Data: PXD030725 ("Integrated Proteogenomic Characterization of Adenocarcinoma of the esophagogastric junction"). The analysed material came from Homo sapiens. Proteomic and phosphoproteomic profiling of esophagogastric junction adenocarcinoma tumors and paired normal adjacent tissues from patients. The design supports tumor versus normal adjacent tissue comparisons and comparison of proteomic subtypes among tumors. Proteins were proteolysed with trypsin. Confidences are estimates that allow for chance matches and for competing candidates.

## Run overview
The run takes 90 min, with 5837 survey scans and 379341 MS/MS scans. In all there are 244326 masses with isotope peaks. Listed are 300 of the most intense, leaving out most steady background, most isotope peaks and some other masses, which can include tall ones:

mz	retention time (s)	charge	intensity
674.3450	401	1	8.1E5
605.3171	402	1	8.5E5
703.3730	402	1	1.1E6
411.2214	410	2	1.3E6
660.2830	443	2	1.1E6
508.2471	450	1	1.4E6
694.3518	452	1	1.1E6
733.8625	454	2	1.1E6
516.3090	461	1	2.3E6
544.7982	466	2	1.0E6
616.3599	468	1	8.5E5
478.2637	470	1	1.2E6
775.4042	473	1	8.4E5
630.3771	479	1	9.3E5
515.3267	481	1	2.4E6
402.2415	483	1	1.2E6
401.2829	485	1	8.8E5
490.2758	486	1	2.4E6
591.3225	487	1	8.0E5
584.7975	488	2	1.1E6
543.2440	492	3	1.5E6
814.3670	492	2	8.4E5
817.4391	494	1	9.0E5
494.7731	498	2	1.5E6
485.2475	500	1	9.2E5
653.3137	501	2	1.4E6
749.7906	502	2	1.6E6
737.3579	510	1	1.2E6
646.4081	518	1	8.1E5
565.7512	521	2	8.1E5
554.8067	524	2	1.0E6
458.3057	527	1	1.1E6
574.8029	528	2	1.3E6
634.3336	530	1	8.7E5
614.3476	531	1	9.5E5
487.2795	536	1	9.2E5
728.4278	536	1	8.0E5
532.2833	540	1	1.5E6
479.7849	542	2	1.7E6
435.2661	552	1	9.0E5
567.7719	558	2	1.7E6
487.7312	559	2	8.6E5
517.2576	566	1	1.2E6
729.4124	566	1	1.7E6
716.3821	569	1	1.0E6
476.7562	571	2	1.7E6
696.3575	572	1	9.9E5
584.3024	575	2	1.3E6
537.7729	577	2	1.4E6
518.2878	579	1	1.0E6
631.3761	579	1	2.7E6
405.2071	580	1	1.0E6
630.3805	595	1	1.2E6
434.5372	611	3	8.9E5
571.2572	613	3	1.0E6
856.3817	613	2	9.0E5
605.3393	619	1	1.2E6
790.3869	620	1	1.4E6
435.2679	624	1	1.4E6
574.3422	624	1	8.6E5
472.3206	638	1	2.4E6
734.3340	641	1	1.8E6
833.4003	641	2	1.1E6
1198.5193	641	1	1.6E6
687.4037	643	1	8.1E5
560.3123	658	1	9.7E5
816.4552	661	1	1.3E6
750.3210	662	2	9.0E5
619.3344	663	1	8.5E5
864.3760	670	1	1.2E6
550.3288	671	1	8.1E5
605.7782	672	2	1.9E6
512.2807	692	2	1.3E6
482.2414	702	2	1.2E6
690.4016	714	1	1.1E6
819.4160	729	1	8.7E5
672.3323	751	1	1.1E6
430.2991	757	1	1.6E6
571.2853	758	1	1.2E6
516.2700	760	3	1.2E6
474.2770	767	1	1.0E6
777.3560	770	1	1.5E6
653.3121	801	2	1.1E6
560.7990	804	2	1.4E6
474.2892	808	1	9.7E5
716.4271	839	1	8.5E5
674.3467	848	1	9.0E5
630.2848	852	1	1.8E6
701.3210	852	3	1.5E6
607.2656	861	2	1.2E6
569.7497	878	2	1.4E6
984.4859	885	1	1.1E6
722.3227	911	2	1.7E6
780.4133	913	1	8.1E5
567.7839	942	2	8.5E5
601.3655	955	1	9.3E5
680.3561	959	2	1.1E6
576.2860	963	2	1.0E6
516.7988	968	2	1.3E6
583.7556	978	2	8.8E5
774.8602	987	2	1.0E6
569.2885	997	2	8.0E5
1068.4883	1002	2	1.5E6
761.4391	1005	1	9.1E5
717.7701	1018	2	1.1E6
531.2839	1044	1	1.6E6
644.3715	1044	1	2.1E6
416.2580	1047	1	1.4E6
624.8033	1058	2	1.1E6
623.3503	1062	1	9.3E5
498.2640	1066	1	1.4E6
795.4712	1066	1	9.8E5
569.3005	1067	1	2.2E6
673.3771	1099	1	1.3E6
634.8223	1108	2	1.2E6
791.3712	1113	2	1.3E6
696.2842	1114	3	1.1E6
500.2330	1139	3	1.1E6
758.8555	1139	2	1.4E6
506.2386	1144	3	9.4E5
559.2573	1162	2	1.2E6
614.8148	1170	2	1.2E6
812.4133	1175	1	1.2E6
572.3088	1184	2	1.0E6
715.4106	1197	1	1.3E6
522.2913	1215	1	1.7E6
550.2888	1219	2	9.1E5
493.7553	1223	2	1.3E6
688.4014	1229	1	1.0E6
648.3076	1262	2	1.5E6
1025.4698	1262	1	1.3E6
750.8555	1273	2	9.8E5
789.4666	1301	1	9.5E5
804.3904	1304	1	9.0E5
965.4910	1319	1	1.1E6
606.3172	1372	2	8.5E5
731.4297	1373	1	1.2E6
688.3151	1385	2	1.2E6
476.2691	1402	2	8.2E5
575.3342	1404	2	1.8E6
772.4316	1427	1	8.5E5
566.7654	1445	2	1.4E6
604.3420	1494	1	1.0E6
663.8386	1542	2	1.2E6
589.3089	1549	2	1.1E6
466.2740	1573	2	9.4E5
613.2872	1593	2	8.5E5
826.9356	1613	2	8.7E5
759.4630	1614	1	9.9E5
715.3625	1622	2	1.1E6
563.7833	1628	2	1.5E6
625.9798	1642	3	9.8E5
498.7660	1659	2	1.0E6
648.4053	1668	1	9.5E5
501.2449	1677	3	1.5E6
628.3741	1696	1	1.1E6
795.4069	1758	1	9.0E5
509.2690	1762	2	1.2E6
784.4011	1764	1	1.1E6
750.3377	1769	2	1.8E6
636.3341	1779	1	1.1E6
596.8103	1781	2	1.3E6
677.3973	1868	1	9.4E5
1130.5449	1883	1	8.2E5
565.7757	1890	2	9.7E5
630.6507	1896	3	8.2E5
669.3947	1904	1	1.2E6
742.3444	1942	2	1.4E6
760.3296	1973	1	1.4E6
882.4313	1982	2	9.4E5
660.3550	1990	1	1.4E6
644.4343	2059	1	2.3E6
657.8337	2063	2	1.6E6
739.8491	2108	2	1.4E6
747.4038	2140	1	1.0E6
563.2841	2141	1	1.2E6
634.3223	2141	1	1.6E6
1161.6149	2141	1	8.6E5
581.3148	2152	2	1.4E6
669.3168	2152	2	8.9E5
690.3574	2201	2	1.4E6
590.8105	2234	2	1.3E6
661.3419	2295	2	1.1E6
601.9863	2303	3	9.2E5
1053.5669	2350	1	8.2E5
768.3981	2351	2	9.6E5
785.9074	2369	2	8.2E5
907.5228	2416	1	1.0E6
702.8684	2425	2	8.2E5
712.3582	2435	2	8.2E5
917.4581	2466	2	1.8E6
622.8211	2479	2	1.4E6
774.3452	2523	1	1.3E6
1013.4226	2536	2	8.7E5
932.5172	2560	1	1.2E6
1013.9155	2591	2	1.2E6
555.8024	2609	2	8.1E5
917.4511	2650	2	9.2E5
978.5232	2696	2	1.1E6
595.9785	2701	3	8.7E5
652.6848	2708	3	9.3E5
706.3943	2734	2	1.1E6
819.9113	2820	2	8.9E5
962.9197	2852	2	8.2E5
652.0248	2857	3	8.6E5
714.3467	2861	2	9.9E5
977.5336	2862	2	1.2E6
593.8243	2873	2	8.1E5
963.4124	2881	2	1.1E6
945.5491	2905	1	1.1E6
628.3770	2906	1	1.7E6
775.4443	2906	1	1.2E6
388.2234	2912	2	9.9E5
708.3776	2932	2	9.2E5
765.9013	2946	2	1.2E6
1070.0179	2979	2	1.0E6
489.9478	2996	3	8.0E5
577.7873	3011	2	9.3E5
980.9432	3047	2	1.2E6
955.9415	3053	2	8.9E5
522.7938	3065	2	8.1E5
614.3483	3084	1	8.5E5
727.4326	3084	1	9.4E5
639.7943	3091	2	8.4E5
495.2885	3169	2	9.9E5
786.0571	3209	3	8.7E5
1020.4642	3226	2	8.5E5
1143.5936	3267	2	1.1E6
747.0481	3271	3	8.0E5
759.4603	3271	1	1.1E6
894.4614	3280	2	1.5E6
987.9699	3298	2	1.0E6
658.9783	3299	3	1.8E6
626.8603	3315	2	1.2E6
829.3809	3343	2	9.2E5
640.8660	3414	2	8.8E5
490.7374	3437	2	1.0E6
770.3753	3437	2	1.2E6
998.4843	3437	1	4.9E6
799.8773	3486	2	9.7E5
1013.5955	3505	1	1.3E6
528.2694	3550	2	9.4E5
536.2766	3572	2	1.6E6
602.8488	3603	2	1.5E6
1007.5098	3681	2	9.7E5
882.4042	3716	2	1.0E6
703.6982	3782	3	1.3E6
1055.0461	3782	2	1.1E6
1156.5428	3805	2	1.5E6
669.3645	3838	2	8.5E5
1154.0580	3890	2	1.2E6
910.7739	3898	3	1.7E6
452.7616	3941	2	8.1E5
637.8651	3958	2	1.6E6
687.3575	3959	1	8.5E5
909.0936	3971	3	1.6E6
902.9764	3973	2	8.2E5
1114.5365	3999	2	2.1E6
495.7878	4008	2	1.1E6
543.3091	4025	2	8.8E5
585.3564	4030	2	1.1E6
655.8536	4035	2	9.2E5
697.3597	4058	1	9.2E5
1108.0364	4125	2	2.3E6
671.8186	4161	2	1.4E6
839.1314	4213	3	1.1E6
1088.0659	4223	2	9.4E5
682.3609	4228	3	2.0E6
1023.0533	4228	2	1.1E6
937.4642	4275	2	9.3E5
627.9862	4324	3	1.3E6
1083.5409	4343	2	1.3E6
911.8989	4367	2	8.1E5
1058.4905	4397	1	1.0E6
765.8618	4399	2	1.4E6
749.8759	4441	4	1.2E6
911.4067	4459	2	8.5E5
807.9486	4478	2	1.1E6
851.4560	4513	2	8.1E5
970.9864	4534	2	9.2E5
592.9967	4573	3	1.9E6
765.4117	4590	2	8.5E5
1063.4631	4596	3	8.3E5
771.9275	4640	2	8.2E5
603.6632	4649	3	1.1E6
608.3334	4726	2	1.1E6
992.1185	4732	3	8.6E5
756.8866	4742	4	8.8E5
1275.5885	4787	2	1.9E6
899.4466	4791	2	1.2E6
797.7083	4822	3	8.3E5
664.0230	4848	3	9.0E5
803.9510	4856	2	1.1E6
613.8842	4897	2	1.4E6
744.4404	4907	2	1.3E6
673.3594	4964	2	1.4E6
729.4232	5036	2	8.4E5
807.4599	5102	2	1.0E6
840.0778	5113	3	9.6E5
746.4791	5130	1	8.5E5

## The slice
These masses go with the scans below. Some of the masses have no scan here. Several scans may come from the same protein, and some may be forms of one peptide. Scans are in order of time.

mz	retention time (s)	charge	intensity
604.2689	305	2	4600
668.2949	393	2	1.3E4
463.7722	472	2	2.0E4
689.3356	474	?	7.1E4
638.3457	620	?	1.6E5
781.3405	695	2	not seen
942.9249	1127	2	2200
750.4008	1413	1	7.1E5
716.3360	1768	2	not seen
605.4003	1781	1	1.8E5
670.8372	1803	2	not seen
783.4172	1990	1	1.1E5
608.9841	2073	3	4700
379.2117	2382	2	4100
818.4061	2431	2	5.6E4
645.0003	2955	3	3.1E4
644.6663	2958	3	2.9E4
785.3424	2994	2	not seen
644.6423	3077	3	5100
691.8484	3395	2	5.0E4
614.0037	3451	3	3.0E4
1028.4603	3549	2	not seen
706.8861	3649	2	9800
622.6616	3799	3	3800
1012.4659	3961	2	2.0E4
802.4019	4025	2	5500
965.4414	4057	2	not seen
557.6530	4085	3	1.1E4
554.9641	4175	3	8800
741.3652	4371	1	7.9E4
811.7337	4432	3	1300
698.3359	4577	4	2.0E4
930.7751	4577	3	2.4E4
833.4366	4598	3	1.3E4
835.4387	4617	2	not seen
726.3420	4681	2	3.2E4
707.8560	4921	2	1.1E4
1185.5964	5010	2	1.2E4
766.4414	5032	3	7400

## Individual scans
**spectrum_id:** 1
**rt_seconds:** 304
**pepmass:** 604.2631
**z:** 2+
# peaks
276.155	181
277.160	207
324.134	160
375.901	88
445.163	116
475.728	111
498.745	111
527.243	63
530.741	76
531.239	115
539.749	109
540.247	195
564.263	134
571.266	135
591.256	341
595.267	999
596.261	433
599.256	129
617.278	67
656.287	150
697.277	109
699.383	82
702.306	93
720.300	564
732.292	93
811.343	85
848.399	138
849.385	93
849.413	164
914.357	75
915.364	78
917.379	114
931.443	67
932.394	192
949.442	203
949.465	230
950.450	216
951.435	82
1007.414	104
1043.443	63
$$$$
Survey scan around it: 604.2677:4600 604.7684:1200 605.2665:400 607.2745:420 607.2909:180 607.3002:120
Ion assignments: 276.155 y2; 591.256 y5; 720.300 y6; 848.399 y7; 949.442 y8; 539.749 y9^2+; 617.278 b5; 732.292 b6; 932.394 b8; 702.306 y6-18; 931.443 y8-18; 530.741 y9-18^2+; 531.239 y9-17^2+; 599.256 b5-18; 914.357 b8-18; 915.364 b8-17; 595.267 precursor-18^2+; 950.450 y8 isotope
Peptide call: EETKEDAEEK, probability 99%
From: Ran-specific GTPase-activating protein (RANBP1, P43487)

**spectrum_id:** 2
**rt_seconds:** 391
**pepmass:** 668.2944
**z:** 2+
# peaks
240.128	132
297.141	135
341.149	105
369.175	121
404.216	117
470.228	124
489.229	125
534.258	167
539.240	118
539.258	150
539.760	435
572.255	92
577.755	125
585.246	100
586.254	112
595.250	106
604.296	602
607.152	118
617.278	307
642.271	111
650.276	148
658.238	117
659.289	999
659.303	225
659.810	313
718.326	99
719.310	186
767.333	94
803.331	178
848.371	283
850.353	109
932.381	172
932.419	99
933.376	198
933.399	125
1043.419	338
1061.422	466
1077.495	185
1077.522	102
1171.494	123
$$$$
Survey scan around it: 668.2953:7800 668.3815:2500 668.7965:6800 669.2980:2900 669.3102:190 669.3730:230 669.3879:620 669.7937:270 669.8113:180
Against scan 1, this peptide measures about 128.06 Da heavier. The peaks in common include that scan's b5 and b8. Moved by the same mass: that scan's y2 to 404.216 (y3 here), y5 to 719.310 (y6 here), y6 to 848.371 (y7 here), y8 to 1077.495 (y9 here).
Ion assignments: 404.216 y3; 604.296 y5; 719.310 y6; 848.371 y7; 1077.495 y9; 539.258 y9^2+; 617.278 b5; 803.331 b7; 932.381 b8; 1061.422 b9; 470.228 b4-18; 1043.419 b9-18; 1171.494 b10-18; 586.254 b10-18^2+; 659.289 precursor-18^2+
Peptide call: EETKEDAEEKQ, probability 99%
From: Ran-specific GTPase-activating protein (RANBP1, P43487)

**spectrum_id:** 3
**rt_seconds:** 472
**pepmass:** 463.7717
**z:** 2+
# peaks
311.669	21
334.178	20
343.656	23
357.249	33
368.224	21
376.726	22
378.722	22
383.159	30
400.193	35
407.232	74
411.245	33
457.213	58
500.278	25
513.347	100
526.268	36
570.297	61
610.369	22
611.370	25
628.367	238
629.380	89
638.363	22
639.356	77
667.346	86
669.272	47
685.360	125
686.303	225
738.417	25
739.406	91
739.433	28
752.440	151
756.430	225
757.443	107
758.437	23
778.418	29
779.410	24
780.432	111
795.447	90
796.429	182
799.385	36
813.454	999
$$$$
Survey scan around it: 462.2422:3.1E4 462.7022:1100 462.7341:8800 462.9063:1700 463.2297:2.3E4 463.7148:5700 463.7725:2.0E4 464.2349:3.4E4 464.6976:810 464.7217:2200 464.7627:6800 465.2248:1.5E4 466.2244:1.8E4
Ion assignments: 357.249 y3; 513.347 y4; 628.367 y5; 756.430 y6; 378.722 y6^2+; 813.454 y7; 407.232 y7^2+; 570.297 b5; 667.346 b6; 334.178 b6^2+; 780.432 b7; 610.369 y5-18; 738.417 y6-18; 739.406 y6-17; 795.447 y7-18; 796.429 y7-17; 639.356 a6; 752.440 a7; 400.193 internal QDR; 457.213 internal GQDR
Peptide call: LGQDRPIK, probability 99%
From: F-box-like/WD repeat-containing protein TBL1XR1 (TBL1XR1, Q9BZK7)

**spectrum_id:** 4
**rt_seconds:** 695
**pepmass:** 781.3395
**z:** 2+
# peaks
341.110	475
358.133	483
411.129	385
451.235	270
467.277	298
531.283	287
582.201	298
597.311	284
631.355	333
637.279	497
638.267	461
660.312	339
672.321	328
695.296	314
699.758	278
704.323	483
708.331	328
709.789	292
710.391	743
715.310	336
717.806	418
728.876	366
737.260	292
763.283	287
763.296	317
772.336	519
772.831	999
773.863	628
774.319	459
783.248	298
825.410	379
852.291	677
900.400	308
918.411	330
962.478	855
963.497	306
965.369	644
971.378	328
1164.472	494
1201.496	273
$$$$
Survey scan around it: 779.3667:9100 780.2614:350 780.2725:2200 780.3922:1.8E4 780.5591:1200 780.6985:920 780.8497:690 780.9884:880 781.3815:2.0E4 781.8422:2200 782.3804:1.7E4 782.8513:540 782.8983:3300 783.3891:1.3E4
Ion assignments: 597.311 y5; 710.391 y6; 825.410 y7; 962.478 y8; 531.283 y9^2+; 341.110 b3; 737.260 b6; 852.291 b7; 965.369 b8; 1164.472 b10; 582.201 b5-18; 772.336 precursor-18^2+; 772.831 precursor-17^2+
Peptide call: (pyro)-QDNC(cam)VHDLQAHNK, probability 99%
From: F-box-like/WD repeat-containing protein TBL1XR1 (TBL1XR1, Q9BZK7)

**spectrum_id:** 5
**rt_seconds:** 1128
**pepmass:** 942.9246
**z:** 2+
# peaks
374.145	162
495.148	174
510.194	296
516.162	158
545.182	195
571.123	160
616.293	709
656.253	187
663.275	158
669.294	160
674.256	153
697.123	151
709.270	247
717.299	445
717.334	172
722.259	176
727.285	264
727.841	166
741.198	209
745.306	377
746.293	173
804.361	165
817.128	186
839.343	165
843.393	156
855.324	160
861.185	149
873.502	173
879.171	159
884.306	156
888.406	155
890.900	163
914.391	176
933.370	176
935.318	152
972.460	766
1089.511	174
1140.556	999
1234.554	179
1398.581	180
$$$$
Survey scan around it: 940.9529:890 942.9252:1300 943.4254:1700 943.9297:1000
Ion assignments: no ion series assigned
Peptide call: no peptide assigned

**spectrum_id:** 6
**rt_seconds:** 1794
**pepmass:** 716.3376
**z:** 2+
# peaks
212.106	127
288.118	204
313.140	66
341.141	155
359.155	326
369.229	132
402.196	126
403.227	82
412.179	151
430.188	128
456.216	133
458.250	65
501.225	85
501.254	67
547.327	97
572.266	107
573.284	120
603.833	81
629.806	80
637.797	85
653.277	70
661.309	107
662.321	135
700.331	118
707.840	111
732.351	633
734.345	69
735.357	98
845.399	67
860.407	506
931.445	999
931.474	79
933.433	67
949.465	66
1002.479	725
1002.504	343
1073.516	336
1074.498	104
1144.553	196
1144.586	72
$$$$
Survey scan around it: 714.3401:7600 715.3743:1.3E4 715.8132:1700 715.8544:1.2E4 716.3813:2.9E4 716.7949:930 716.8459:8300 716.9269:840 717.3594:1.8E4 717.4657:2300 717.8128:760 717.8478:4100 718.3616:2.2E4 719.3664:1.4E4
Ion assignments: 403.227 y3; 661.309 y5; 732.351 y6; 860.407 y7; 931.445 y8; 1002.479 y9; 1073.516 y10; 1144.553 y11; 288.118 b3; 359.155 b4; 430.188 b5; 501.225 b6; 572.266 b7; 700.331 b8; 341.141 b4-18; 412.179 b5-18; 402.196 a5
Peptide call: SAEAAAAQAEEDLR, probability 99%
From: Torsin-4A (TOR4A, Q9NXH8)

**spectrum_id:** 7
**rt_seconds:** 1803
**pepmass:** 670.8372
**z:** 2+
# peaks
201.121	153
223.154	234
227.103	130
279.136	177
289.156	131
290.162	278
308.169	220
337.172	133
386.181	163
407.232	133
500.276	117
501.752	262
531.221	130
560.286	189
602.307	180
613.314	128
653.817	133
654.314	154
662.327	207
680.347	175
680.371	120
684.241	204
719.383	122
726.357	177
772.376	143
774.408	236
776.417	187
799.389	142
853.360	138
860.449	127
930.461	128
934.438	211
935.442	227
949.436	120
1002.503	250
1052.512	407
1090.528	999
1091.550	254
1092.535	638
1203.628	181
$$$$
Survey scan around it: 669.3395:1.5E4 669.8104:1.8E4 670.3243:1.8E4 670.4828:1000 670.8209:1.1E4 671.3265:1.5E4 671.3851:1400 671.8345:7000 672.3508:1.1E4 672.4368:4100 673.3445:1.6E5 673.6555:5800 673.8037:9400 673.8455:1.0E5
Ion assignments: no ion series assigned
Peptide call: none found

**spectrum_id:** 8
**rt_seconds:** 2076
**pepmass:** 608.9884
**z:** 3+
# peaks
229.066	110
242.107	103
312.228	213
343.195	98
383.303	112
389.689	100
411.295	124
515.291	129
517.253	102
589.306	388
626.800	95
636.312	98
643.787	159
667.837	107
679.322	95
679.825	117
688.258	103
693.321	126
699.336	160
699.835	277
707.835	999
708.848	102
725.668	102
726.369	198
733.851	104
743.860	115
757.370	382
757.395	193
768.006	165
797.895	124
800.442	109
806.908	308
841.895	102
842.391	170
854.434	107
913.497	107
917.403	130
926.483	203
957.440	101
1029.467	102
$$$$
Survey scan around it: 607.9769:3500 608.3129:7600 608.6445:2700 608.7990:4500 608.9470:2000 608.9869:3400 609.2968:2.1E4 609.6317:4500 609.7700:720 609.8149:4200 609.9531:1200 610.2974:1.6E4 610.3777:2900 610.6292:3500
Ion assignments: 589.306 y5; 726.369 y6; 926.483 y8; 679.322 y12^2+; 707.835 y13^2+; 757.370 y14^2+; 806.908 y15^2+; 312.228 b3; 411.295 b4; 626.800 y11-18^2+; 797.895 y15-18^2+; 854.434 y16-18^2+; 383.303 a4; 343.195 internal VVGS; 679.825 y12^2+ isotope
Peptide call: VLVVGSTQDSLHGFTHK, probability 90%
From: BBSome complex member BBS1 (BBS1, Q8NFJ9)

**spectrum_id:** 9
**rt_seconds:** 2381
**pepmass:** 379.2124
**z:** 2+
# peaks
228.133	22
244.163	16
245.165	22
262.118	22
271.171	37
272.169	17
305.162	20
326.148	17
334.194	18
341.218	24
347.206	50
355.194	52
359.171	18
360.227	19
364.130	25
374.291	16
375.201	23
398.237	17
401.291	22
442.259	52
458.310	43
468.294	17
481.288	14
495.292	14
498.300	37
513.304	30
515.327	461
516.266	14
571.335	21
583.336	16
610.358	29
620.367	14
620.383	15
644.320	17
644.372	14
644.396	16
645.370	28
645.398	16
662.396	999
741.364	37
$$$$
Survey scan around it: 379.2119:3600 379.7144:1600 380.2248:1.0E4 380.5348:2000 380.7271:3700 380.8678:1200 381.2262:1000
Ion assignments: no ion series assigned
Peptide call: not identified

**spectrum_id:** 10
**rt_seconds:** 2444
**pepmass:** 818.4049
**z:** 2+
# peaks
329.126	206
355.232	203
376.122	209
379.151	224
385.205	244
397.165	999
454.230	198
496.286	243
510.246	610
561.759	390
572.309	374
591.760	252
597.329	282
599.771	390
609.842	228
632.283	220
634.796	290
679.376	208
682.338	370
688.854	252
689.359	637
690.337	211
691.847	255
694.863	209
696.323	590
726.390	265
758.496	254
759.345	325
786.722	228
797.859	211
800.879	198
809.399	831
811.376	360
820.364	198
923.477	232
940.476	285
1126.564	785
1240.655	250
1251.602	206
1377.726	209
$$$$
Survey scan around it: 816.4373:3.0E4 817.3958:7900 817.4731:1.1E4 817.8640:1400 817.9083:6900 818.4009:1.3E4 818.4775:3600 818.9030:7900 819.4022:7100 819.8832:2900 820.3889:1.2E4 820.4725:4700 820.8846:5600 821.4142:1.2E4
Ion assignments: 496.286 y5; 597.329 y6; 940.476 y9; 1126.564 y10; 688.854 y12^2+; 397.165 b3; 510.246 b4; 696.323 b5; 634.796 b11^2+; 379.151 b3-18; 561.759 b9-18^2+; 682.338 b12-18^2+; 809.399 precursor-18^2+
Peptide call: C(cam)VHIWNTQTGALVH, probability 99%
From: F-box-like/WD repeat-containing protein TBL1XR1 (TBL1XR1, Q9BZK7)

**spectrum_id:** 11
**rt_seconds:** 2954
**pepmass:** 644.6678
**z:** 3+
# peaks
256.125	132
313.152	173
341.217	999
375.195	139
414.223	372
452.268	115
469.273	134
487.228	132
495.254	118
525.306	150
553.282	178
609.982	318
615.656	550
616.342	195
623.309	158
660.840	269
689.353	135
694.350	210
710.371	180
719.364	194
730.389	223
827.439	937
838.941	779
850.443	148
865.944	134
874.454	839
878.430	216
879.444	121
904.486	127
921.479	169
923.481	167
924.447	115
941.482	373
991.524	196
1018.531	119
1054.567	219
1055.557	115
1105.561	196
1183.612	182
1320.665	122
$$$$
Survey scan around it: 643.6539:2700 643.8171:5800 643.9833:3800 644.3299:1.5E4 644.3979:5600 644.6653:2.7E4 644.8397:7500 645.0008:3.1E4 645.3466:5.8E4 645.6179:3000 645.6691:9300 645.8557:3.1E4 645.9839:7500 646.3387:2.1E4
Ion assignments: 341.217 y3; 469.273 y4; 616.342 y5; 730.389 y6; 827.439 y7; 414.223 y7^2+; 941.482 y8; 1054.567 y9; 1183.612 y10; 1320.665 y11; 660.840 y11^2+; 710.371 y12^2+; 838.941 y15^2+; 874.454 y16^2+; 615.656 y17^3+; 256.125 b3; 313.152 b4; 375.195 b8^2+; 878.430 b9; 991.524 b10; 1105.561 b11; 553.282 b11^2+; 924.447 y8-17; 865.944 y16-17^2+; 495.254 b6-18; 850.443 a9; 487.228 internal PNFQ
Peptide call: SPAGSIVHELNPNFQPPK, probability 99%
From: Asparagine--tRNA ligase, cytoplasmic (NARS1, O43776)

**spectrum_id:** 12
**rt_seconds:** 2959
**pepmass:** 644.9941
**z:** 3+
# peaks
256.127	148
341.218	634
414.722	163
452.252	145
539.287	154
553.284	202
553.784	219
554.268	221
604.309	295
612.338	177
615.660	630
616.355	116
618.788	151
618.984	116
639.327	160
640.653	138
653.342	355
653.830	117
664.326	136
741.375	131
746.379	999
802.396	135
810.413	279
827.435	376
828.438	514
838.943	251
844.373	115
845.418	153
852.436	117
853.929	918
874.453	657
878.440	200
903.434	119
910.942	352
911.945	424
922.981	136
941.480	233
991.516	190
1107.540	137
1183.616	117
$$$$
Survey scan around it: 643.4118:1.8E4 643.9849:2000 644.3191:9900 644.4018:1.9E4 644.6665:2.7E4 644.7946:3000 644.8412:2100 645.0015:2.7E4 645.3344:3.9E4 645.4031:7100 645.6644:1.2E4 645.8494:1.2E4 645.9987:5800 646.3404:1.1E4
Ion assignments: 341.218 y3; 616.355 y5; 827.435 y7; 941.480 y8; 1183.616 y10; 838.943 y15^2+; 874.453 y16^2+; 922.981 y17^2+; 615.660 y17^3+; 256.127 b3; 612.338 b7; 878.440 b9; 991.516 b10; 553.284 b11^2+; 452.252 y4-17; 810.413 y7-17; 553.784 b11^2+ isotope; 828.438 y7 isotope
Peptide call: SPAGSIVHELNPNFQPPK with an M+1 precursor, probability 85%
From: Asparagine--tRNA ligase, cytoplasmic (NARS1, O43776)

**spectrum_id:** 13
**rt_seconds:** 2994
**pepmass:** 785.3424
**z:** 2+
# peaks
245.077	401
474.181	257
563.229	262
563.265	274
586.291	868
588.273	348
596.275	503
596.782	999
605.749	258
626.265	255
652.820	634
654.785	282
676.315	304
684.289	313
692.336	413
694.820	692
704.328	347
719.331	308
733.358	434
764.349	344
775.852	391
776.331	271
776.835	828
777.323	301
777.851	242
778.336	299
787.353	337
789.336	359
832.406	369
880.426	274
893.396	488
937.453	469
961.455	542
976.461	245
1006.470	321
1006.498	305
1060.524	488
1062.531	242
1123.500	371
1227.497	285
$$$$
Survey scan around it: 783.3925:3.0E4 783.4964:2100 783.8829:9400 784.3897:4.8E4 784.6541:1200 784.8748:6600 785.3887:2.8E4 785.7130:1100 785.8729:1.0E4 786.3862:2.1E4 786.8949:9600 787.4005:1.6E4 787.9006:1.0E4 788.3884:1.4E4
Ion assignments: 586.291 y5; 733.358 y6; 880.426 y7; 937.453 y8; 1123.500 y10; 245.077 b2; 654.785 y12-17^2+; 776.331 precursor-18^2+
Peptide call: DEMAGEGFFPDQAR, probability 90%
From: Torsin-4A (TOR4A, Q9NXH8)

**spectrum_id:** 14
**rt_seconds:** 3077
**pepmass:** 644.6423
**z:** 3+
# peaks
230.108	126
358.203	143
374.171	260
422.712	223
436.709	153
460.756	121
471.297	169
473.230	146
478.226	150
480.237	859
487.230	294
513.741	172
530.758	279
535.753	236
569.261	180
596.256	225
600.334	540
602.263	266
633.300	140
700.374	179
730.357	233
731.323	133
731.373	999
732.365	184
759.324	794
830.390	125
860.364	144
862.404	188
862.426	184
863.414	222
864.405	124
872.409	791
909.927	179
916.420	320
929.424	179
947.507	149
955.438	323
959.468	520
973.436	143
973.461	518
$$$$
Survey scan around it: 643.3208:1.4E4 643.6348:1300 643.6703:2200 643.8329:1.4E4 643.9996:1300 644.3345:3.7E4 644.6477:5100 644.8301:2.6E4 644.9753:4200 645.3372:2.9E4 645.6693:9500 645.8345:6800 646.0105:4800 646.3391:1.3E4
Ion assignments: 358.203 y3; 471.297 y4; 600.334 y5; 731.373 y6; 862.426 y7; 959.468 y8; 480.237 y8^2+; 530.758 y9^2+; 909.927 y15^2+; 596.256 b5; 759.324 b6; 872.409 b7; 436.709 b7^2+; 973.461 b8; 487.230 b8^2+; 535.753 b9^2+; 731.323 b12^2+; 422.712 y7-18^2+; 955.438 b8-18; 478.226 b8-18^2+; 602.263 internal PMMEL; 730.357 internal PMMELK
Peptide call: IC(cam)ANHYITPMMELKPN, probability 99%
From: Ran-specific GTPase-activating protein (RANBP1, P43487)

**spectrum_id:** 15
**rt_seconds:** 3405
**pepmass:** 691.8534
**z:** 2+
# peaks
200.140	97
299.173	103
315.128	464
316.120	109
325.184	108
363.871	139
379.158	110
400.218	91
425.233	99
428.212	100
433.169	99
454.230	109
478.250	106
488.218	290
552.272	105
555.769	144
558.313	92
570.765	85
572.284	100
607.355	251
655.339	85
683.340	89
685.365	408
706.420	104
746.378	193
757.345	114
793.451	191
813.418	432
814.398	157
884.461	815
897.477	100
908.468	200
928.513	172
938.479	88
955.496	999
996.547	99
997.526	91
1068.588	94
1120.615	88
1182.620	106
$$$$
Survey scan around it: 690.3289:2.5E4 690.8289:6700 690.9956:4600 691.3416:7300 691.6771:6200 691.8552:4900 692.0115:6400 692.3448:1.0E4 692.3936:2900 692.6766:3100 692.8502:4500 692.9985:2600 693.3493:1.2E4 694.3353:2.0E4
Ion assignments: 572.284 y4; 685.365 y5; 813.418 y6; 884.461 y7; 955.496 y8; 478.250 y8^2+; 1068.588 y9; 1182.620 y10; 315.128 b3; 428.212 b4; 938.479 y8-17; 552.272 b6-18; 400.218 a4; 683.340 precursor-17^2+; 299.173 internal NLA
Peptide call: AENLAAQLSFYR, probability 99%
From: Torsin-4A (TOR4A, Q9NXH8)

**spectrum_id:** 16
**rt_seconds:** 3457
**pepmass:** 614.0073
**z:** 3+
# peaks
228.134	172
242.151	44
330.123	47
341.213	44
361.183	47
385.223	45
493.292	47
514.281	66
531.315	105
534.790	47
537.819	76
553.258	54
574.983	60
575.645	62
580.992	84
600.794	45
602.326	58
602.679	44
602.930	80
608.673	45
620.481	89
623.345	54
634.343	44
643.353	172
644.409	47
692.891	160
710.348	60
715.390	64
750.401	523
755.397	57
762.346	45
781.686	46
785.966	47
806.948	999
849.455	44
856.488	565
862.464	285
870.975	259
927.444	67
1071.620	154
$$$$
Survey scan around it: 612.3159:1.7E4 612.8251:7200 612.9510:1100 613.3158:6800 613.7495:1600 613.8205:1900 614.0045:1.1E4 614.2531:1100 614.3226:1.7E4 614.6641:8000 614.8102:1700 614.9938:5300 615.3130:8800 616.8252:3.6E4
Ion assignments: no ion series assigned
Peptide call: none found

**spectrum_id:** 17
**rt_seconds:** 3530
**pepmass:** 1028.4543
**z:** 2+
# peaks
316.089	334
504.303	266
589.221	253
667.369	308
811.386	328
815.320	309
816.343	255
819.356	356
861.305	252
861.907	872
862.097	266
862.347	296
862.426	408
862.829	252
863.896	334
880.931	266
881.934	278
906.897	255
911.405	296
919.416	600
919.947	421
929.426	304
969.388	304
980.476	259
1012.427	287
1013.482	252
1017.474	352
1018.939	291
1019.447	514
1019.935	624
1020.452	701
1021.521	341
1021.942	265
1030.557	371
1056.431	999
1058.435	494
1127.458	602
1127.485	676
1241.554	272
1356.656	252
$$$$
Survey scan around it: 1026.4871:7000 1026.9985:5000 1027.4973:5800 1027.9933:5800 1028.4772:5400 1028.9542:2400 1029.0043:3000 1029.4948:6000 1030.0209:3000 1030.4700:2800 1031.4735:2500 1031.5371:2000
Ion assignments: 969.388 y8; 1056.431 y9; 1127.458 y10; 861.907 y16^2+; 919.416 y17^2+; 589.221 b5; 816.343 b7; 929.426 b8; 316.089 b2-18; 911.405 b8-18; 1019.447 precursor-18^2+; 1019.935 precursor-17^2+
Peptide call: W(diox)DPTGNLLASC(cam)SDDMTLK, probability 40%
From: F-box-like/WD repeat-containing protein TBL1XR1 (TBL1XR1, Q9BZK7), if the peptide is right

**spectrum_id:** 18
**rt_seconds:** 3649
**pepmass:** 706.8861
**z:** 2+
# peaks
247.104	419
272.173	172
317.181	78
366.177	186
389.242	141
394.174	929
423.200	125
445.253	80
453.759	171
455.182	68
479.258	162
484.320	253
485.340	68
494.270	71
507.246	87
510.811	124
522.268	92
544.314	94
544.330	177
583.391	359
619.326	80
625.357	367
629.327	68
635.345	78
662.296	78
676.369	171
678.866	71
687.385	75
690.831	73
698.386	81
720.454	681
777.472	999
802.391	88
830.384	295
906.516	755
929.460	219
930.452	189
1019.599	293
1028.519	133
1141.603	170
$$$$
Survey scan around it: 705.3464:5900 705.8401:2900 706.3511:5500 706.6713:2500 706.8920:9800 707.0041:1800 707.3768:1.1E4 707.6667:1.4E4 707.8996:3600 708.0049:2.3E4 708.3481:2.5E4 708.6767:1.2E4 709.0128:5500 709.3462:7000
Ion assignments: 272.173 y2; 484.320 y4; 583.391 y5; 720.454 y6; 777.472 y7; 389.242 y7^2+; 906.516 y8; 453.759 y8^2+; 1019.599 y9; 247.104 b2; 394.174 b3; 830.384 b7; 929.460 b8; 1028.519 b9; 1141.603 b10; 445.253 y8-17^2+; 366.177 a3; 802.391 a7; 698.386 precursor-17^2+; 423.200 internal EGHV
Peptide call: (+26)-YGFIEGHVVIPR, probability 45%
From: CD44 antigen (CD44, P16070), if the peptide is right

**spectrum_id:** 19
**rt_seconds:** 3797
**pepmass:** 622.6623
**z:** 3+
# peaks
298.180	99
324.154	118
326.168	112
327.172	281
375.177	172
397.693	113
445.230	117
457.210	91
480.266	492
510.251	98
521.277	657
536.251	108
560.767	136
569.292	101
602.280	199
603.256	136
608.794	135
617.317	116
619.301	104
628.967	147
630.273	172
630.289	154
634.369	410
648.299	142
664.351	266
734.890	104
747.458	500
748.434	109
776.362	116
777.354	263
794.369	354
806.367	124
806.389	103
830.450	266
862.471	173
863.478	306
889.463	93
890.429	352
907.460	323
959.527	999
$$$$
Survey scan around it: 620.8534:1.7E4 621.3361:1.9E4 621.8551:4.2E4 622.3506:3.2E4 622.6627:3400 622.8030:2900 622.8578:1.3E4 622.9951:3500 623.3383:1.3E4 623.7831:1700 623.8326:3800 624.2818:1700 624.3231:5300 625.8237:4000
Ion assignments: 521.277 y4; 634.369 y5; 747.458 y6; 862.471 y7; 959.527 y8; 480.266 y8^2+; 510.251 b4; 324.154 b5^2+; 794.369 b6; 397.693 b6^2+; 907.460 b7; 630.289 b5-17; 776.362 b6-18; 777.354 b6-17; 889.463 b7-18; 890.429 b7-17; 445.230 b7-18^2+; 664.351 b11-18^2+; 326.168 internal IPD
Peptide call: QIMHHFIPDLLFAQR, probability 99%
From: Paired amphipathic helix protein Sin3a (SIN3A, Q96ST3)

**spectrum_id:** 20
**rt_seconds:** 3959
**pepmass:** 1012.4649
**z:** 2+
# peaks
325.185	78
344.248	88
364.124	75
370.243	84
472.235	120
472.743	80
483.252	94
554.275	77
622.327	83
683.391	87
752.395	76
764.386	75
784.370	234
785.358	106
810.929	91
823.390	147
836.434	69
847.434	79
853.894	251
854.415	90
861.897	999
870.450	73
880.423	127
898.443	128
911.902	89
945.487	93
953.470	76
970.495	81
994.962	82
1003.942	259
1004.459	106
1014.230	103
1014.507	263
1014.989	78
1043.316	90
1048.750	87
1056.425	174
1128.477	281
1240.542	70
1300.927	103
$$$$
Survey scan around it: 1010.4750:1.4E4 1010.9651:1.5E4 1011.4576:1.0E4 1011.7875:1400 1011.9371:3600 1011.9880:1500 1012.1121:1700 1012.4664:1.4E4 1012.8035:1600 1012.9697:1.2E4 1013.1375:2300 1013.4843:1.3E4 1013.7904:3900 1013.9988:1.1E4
Ion assignments: 1056.425 y9; 1240.542 y11; 861.897 y16^2+; 784.370 b7; 880.423 b8-17; 1003.942 precursor-17^2+; 483.252 internal PTGNL
Peptide call: WDPTGNLLASC(cam)SDDMTLK, probability 60%
From: F-box-like/WD repeat-containing protein TBL1XR1 (TBL1XR1, Q9BZK7), if the peptide is right

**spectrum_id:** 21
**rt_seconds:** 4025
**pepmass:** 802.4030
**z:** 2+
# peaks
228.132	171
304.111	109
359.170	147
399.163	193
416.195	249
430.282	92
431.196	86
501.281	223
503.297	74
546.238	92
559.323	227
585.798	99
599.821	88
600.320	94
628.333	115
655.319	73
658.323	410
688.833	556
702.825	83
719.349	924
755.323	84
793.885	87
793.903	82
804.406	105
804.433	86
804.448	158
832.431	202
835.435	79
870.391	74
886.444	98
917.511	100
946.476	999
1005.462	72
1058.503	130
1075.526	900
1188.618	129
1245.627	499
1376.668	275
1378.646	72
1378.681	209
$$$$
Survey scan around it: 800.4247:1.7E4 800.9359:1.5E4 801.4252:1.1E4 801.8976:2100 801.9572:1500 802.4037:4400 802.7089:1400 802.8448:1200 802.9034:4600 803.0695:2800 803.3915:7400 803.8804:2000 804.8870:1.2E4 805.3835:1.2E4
Ion assignments: 430.282 y4; 559.323 y5; 719.349 y6; 832.431 y7; 946.476 y8; 1075.526 y9; 1188.618 y10; 1245.627 y11; 1376.668 y12; 688.833 y12^2+; 228.132 b2; 359.170 b3; 416.195 b4; 658.323 b6; 1058.503 y9-17; 585.798 y10-18^2+; 399.163 b4-17; 793.885 precursor-17^2+; 431.196 internal MGIE
Peptide call: NIMGIENIC(cam)ELAAR, probability 99%
From: COUP transcription factor 2 (NR2F2, P24468) (or a close relative)

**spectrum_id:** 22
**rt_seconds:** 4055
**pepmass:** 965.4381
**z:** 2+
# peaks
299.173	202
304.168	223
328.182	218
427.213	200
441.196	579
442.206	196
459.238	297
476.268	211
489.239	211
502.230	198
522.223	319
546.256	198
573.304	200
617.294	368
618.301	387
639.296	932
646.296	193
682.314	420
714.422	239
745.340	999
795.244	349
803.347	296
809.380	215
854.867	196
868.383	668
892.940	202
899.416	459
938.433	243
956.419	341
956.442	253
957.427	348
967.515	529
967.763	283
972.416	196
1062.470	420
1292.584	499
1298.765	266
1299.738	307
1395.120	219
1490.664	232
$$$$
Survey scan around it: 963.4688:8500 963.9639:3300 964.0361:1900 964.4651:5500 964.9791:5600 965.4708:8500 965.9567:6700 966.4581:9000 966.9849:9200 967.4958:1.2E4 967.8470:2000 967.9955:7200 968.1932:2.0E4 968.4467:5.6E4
Ion assignments: 682.314 y5; 868.383 y6; 646.296 y9^2+; 745.340 y11^2+; 441.196 b4; 639.296 b6; 899.416 b8; 1062.470 b9; 502.230 y4-17; 956.442 precursor-18^2+
Peptide call: (+26)-EGIDPTPYYWYTDQR, probability 40%
From: Asparagine--tRNA ligase, cytoplasmic (NARS1, O43776), if the peptide is right

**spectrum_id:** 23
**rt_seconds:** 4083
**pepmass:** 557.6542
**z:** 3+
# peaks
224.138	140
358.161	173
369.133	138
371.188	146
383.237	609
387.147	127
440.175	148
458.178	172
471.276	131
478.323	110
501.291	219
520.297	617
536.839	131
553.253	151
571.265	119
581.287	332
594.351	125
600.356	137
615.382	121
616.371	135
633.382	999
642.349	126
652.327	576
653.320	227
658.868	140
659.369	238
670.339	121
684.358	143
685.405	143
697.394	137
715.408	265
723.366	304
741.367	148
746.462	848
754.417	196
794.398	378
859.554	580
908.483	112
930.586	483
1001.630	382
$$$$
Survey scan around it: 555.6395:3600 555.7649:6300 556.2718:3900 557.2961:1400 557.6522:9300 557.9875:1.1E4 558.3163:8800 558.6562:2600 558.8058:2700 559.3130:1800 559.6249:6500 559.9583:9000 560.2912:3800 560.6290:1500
Ion assignments: 383.237 y3; 520.297 y4; 633.382 y5; 746.462 y6; 859.554 y7; 930.586 y8; 1001.630 y9; 536.839 y10^2+; 594.351 y11^2+; 658.868 y12^2+; 715.408 y13^2+; 670.339 b6; 741.367 b7; 224.138 b2-18; 581.287 b5-18; 652.327 b6-18; 653.320 b6-17; 723.366 b7-18; 794.398 b8-18; 908.483 b9-17; 754.417 b14-17^2+; 358.161 internal LED; 387.147 internal EDAA; 501.291 internal IIHH
Peptide call: QILEDAAALIIHHVK, probability 99%
From: Paired amphipathic helix protein Sin3a (SIN3A, Q96ST3)

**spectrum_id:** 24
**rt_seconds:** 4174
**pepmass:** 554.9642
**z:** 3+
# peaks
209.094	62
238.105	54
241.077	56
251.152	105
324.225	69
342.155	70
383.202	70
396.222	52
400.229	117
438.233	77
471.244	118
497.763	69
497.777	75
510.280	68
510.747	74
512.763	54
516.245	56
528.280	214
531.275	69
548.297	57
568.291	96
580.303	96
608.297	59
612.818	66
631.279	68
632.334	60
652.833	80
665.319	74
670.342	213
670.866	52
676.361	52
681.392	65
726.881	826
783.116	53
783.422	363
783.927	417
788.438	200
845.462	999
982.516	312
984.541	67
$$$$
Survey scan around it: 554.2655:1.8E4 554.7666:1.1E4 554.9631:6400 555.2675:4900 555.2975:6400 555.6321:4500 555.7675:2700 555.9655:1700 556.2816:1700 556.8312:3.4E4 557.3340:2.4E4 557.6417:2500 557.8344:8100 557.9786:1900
Ion assignments: 400.229 y3; 528.280 y4; 788.438 y6; 845.462 y7; 982.516 y8; 548.297 y9^2+; 612.818 y10^2+; 670.342 y11^2+; 726.881 y12^2+; 783.422 y13^2+; 324.225 b3; 568.291 b5; 681.392 b6; 438.233 b8^2+; 632.334 b11^2+; 383.202 y3-17; 510.280 y4-18; 342.155 internal HGF; 471.244 internal LLDE; 783.927 y13^2+ isotope
Peptide call: PLLDELHGFLQPQR, probability 99%
From: Torsin-4A (TOR4A, Q9NXH8)

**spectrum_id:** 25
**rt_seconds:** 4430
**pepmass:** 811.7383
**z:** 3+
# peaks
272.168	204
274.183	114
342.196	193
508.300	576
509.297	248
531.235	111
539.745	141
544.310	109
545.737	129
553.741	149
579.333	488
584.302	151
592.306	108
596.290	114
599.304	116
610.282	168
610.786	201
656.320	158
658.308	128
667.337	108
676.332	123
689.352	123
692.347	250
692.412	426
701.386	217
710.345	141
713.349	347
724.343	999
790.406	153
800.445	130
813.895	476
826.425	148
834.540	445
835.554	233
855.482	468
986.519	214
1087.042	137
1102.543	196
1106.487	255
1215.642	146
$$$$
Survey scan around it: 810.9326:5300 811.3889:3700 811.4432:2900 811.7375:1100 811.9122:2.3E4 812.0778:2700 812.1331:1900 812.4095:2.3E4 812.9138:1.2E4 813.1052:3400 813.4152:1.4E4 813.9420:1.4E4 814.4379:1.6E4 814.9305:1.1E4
Ion assignments: 274.183 y2; 508.300 y4; 579.333 y5; 692.412 y6; 855.482 y7; 986.519 y8; 1087.042 y18^2+; 1106.487 b9; 553.741 b9^2+; 610.282 b10^2+; 724.343 b12^2+; 599.304 y10-17^2+; 826.425 y14-18^2+; 658.308 b11-17^2+; 790.406 precursor-64^3+; 610.786 b10^2+ isotope
Peptide call: M(ox)LDEMKDNLLLDMYLAPHVR, probability 75%; alternatively MLDEM(ox)KDNLLLDMYLAPHVR, probability 15%
The peaks do not settle the modification site.
From: COP9 signalosome complex subunit 1 (GPS1, Q13098)

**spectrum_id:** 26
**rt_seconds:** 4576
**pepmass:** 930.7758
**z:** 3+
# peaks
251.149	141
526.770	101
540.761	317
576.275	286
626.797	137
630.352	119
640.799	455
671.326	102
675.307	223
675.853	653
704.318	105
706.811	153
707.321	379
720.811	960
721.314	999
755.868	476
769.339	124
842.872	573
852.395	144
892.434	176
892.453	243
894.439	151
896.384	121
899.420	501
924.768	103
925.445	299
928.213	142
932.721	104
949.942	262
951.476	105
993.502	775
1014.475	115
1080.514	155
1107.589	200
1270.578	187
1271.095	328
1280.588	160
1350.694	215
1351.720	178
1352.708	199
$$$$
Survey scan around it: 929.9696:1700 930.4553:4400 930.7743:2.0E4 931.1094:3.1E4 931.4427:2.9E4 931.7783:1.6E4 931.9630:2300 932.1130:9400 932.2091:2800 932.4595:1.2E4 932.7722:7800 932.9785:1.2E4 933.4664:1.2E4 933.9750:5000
Ion assignments: 630.352 y5; 892.453 y7; 993.502 y8; 1350.694 y11; 675.853 y11^2+; 755.868 y12^2+; 1270.578 y21^2+; 251.149 b2; 852.395 b7; 951.476 b8; 1080.514 b9; 540.761 b9^2+; 576.275 b10^2+; 1280.588 b11; 640.799 b11^2+; 720.811 b12^2+; 769.339 b13^2+; 842.872 b14^2+; 899.420 b15^2+; 949.942 b16^2+; 1014.475 b17-18^2+; 924.768 precursor-18^3+; 721.314 b12^2+ isotope
Peptide call: HLAEYTHVEAEC(cam)PFLTFDDLLNR, probability 99%
From: Asparagine--tRNA ligase, cytoplasmic (NARS1, O43776)

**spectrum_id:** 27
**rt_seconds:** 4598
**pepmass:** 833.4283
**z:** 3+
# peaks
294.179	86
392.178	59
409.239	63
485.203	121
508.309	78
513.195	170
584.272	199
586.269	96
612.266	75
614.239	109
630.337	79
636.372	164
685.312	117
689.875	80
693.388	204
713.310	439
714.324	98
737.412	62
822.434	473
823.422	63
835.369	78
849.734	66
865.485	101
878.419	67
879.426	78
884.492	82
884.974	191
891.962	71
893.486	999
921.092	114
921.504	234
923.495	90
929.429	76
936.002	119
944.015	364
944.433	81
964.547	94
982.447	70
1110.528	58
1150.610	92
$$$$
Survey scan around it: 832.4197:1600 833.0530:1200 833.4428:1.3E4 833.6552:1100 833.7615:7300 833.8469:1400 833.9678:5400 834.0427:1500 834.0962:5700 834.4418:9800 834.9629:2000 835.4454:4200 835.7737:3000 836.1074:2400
Ion assignments: 294.179 y2; 508.309 y4; 636.372 y6; 693.388 y7; 822.434 y8; 921.504 y9; 1150.610 y11; 893.486 y17^2+; 944.015 y18^2+; 513.195 b4; 612.266 b5; 713.310 b6; 737.412 y14-17^2+; 884.492 y17-18^2+; 884.974 y17-17^2+; 485.203 a4; 584.272 a5; 685.312 a6; 392.178 internal YEV
Peptide call: GYYEVTPPTLVQTQVEGGATLFK, probability 90%
From: Asparagine--tRNA ligase, cytoplasmic (NARS1, O43776)

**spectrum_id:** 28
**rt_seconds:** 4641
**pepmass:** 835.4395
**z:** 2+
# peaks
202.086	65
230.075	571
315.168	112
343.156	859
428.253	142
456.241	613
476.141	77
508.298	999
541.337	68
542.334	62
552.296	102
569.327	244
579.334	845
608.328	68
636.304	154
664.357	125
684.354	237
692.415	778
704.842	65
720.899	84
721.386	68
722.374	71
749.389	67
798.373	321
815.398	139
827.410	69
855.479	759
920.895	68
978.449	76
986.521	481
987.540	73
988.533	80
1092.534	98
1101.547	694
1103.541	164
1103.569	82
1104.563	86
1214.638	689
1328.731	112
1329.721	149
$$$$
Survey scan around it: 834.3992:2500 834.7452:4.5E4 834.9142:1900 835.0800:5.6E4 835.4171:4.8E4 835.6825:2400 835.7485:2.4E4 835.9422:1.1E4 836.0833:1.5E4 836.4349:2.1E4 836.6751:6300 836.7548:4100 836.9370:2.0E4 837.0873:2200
Ion assignments: 508.298 y4; 579.334 y5; 692.415 y6; 855.479 y7; 428.253 y7^2+; 986.521 y8; 1101.547 y9; 1214.638 y10; 664.357 y11^2+; 720.899 y12^2+; 230.075 b2; 343.156 b3; 456.241 b4; 569.327 b5; 684.354 b6; 815.398 b7; 978.449 b8; 552.296 b5-17; 798.373 b7-17; 315.168 a3
Peptide call: DNLLLDMYLAPHVR, probability 99%
From: COP9 signalosome complex subunit 1 (GPS1, Q13098)

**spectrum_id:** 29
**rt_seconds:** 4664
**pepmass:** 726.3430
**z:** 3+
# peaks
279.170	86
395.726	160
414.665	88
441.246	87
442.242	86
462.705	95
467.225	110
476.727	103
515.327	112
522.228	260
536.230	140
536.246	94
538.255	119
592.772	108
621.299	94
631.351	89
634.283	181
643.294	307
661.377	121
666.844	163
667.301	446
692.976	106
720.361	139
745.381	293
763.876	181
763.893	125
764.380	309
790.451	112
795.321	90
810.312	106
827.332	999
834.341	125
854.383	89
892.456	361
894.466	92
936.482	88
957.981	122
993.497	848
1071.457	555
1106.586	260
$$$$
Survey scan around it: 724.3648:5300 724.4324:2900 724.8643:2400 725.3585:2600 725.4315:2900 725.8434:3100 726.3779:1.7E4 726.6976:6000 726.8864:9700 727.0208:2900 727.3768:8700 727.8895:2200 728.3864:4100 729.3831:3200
Relative to scan 26, this peptide measures about 613.30 Da lighter. The peaks in common include scan 26's y7 and y8. Shifted by that mass, divided by the ion's charge: scan 26's b9 to 467.225 (b4 here), b11 to 667.301 (b6 here), b14^2+ to 536.230 (b9^2+ here), b15^2+ to 592.772 (b10^2+ here), b16^2+ to 643.294 (b11^2+ here).
Ion assignments: 515.327 y4; 745.381 y6; 892.456 y7; 993.497 y8; 1106.586 y9; 467.225 b4; 538.255 b5; 667.301 b6; 827.332 b7; 1071.457 b9; 536.230 b9^2+; 592.772 b10^2+; 643.294 b11^2+; 666.844 y11-18^2+; 634.283 b11-18^2+
Peptide call: THVEAEC(cam)PFLTFDDLLNR, probability 99%
From: Asparagine--tRNA ligase, cytoplasmic (NARS1, O43776)

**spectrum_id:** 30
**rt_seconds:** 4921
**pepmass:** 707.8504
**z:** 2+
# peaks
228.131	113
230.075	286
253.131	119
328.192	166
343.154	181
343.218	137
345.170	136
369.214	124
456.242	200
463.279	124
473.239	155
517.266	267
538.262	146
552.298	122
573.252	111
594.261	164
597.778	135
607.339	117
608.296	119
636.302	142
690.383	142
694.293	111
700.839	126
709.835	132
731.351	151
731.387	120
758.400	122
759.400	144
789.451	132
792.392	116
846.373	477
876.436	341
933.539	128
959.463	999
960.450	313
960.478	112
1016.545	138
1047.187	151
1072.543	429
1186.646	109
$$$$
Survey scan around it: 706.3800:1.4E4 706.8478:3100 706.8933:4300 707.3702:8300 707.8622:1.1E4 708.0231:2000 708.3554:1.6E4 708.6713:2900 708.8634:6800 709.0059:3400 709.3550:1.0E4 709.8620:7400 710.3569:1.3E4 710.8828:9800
Relative to scan 28, this peptide measures about 255.18 Da lighter. Shared peaks include that scan's b2, b3 and b4. Shifted by that mass: scan 28's y8 to 731.351 (y6 here), y9 to 846.373 (y7 here), y10 to 959.463 (y8 here).
Ion assignments: 253.131 y2; 731.351 y6; 846.373 y7; 959.463 y8; 1072.543 y9; 230.075 b2; 343.154 b3; 456.242 b4; 552.298 b5-17; 960.450 b8-18; 228.131 internal NL; 473.239 internal LLDM
Peptide call: DNLLLDMYLAPH, probability 99%
From: COP9 signalosome complex subunit 1 (GPS1, Q13098)

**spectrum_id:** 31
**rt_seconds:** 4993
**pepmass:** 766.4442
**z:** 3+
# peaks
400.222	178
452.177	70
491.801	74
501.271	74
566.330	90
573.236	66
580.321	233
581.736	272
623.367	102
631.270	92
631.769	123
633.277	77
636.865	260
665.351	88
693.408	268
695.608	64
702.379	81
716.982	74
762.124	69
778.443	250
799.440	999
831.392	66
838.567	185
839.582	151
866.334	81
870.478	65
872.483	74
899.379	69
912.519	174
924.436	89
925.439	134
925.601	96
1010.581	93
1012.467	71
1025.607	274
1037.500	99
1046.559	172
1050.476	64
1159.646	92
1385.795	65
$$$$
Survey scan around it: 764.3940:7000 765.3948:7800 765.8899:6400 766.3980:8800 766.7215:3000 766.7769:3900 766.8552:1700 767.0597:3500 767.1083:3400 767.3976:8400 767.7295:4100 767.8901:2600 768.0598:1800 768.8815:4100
Ion assignments: 702.379 y7; 799.440 y8; 400.222 y8^2+; 912.519 y9; 1025.607 y10; 665.351 b6; 778.443 b7; 1046.559 b10; 1159.646 b11; 580.321 b11^2+; 636.865 b12^2+; 1385.795 b13; 693.408 b13^2+
Peptide call: HVSILDLPGNILIIPQATLGGR, probability 90%
From: D-aminoacyl-tRNA deacylase 2 (DTD2, Q96FN9)

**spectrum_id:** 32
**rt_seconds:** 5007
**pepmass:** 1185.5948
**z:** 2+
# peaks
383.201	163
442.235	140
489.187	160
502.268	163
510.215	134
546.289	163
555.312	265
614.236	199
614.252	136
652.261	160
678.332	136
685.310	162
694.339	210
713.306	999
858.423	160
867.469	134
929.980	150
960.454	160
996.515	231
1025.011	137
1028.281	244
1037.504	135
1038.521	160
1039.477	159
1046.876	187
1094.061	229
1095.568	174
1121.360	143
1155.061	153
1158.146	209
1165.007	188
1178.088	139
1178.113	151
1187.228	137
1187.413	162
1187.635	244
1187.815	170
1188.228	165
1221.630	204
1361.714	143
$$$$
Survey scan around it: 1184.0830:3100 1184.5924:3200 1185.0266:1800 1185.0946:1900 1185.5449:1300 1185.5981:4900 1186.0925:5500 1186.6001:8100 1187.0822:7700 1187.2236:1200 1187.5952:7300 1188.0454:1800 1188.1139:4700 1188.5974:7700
Ion assignments: 694.339 y7; 713.306 b6
Peptide call: GYYEVTPPTLVQTQVEGGATLF, probability 60%
From: Asparagine--tRNA ligase, cytoplasmic (NARS1, O43776), if the peptide is right

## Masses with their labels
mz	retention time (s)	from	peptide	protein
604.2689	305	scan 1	EETKEDAEEK	RANBP1
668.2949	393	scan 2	EETKEDAEEKQ	RANBP1
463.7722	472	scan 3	LGQDRPIK	TBL1XR1
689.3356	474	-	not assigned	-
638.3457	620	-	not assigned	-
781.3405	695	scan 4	(pyro)-QDNC(cam)VHDLQAHNK	TBL1XR1
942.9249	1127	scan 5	not assigned	-
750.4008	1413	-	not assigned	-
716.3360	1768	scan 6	SAEAAAAQAEEDLR	TOR4A
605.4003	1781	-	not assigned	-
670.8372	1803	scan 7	not assigned	-
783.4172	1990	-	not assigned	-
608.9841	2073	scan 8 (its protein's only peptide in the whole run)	VLVVGSTQDSLHGFTHK	BBS1 (rests on one peptide)
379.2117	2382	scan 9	not assigned	-
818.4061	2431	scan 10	C(cam)VHIWNTQTGALVH	TBL1XR1
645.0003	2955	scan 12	SPAGSIVHELNPNFQPPK with an M+1 precursor	NARS1
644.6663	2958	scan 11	SPAGSIVHELNPNFQPPK	NARS1
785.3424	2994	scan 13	DEMAGEGFFPDQAR	TOR4A
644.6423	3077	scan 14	IC(cam)ANHYITPMMELKPN	RANBP1
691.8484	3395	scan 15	AENLAAQLSFYR	TOR4A
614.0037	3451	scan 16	not assigned	-
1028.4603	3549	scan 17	W(diox)DPTGNLLASC(cam)SDDMTLK (only a guess)	TBL1XR1, if the peptide is right
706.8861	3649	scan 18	(+26)-YGFIEGHVVIPR (only a guess)	CD44, if the peptide is right
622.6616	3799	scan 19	QIMHHFIPDLLFAQR	SIN3A
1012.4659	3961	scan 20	WDPTGNLLASC(cam)SDDMTLK (uncertain)	TBL1XR1, if the peptide is right
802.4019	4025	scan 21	NIMGIENIC(cam)ELAAR	NR2F2 (or a close relative)
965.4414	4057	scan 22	(+26)-EGIDPTPYYWYTDQR (only a guess)	NARS1, if the peptide is right
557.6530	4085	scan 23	QILEDAAALIIHHVK	SIN3A
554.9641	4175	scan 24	PLLDELHGFLQPQR	TOR4A
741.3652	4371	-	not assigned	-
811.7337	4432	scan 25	M(ox)LDEMKDNLLLDMYLAPHVR (site uncertain)	GPS1
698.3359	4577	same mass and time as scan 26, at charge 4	HLAEYTHVEAEC(cam)PFLTFDDLLNR	NARS1
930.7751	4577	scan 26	HLAEYTHVEAEC(cam)PFLTFDDLLNR	NARS1
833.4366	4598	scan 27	GYYEVTPPTLVQTQVEGGATLFK	NARS1
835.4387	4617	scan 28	DNLLLDMYLAPHVR	GPS1
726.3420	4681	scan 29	THVEAEC(cam)PFLTFDDLLNR	NARS1
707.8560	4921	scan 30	DNLLLDMYLAPH	GPS1
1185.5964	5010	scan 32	GYYEVTPPTLVQTQVEGGATLF (uncertain)	NARS1, if the peptide is right
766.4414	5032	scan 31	HVSILDLPGNILIIPQATLGGR	DTD2

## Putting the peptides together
- Scans 1, 2 and 14: 3 peptides of Ran-specific GTPase-activating protein (RANBP1, P43487). These scans cover residues 98-113 and 191-201 of its 201 residues.
- Scans 3, 4 and 10: 3 peptides of F-box-like/WD repeat-containing protein TBL1XR1 (TBL1XR1, Q9BZK7). These scans cover residues 336-343, 380-392 and 465-478 of its 514 residues. Scans 17 and 20 may belong here too.
- Scans 6, 13, 15 and 24: 4 peptides of Torsin-4A (TOR4A, Q9NXH8). These scans cover residues 274-287, 328-341 and 377-402 of its 423 residues.
- Scans 11, 12, 26, 27 and 29: 4 peptides of Asparagine--tRNA ligase, cytoplasmic (NARS1, O43776). These scans cover residues 264-286, 331-353 and 368-385 of its 548 residues. Scans 22 and 32 may belong here too.
- Scans 19 and 23: 2 peptides of Paired amphipathic helix protein Sin3a (SIN3A, Q96ST3). These scans cover residues 785-799 and 814-828 of its 1273 residues.
- Scans 25, 28 and 30: 3 peptides of COP9 signalosome complex subunit 1 (GPS1, Q13098). These scans cover residues 344-363 of its 491 residues.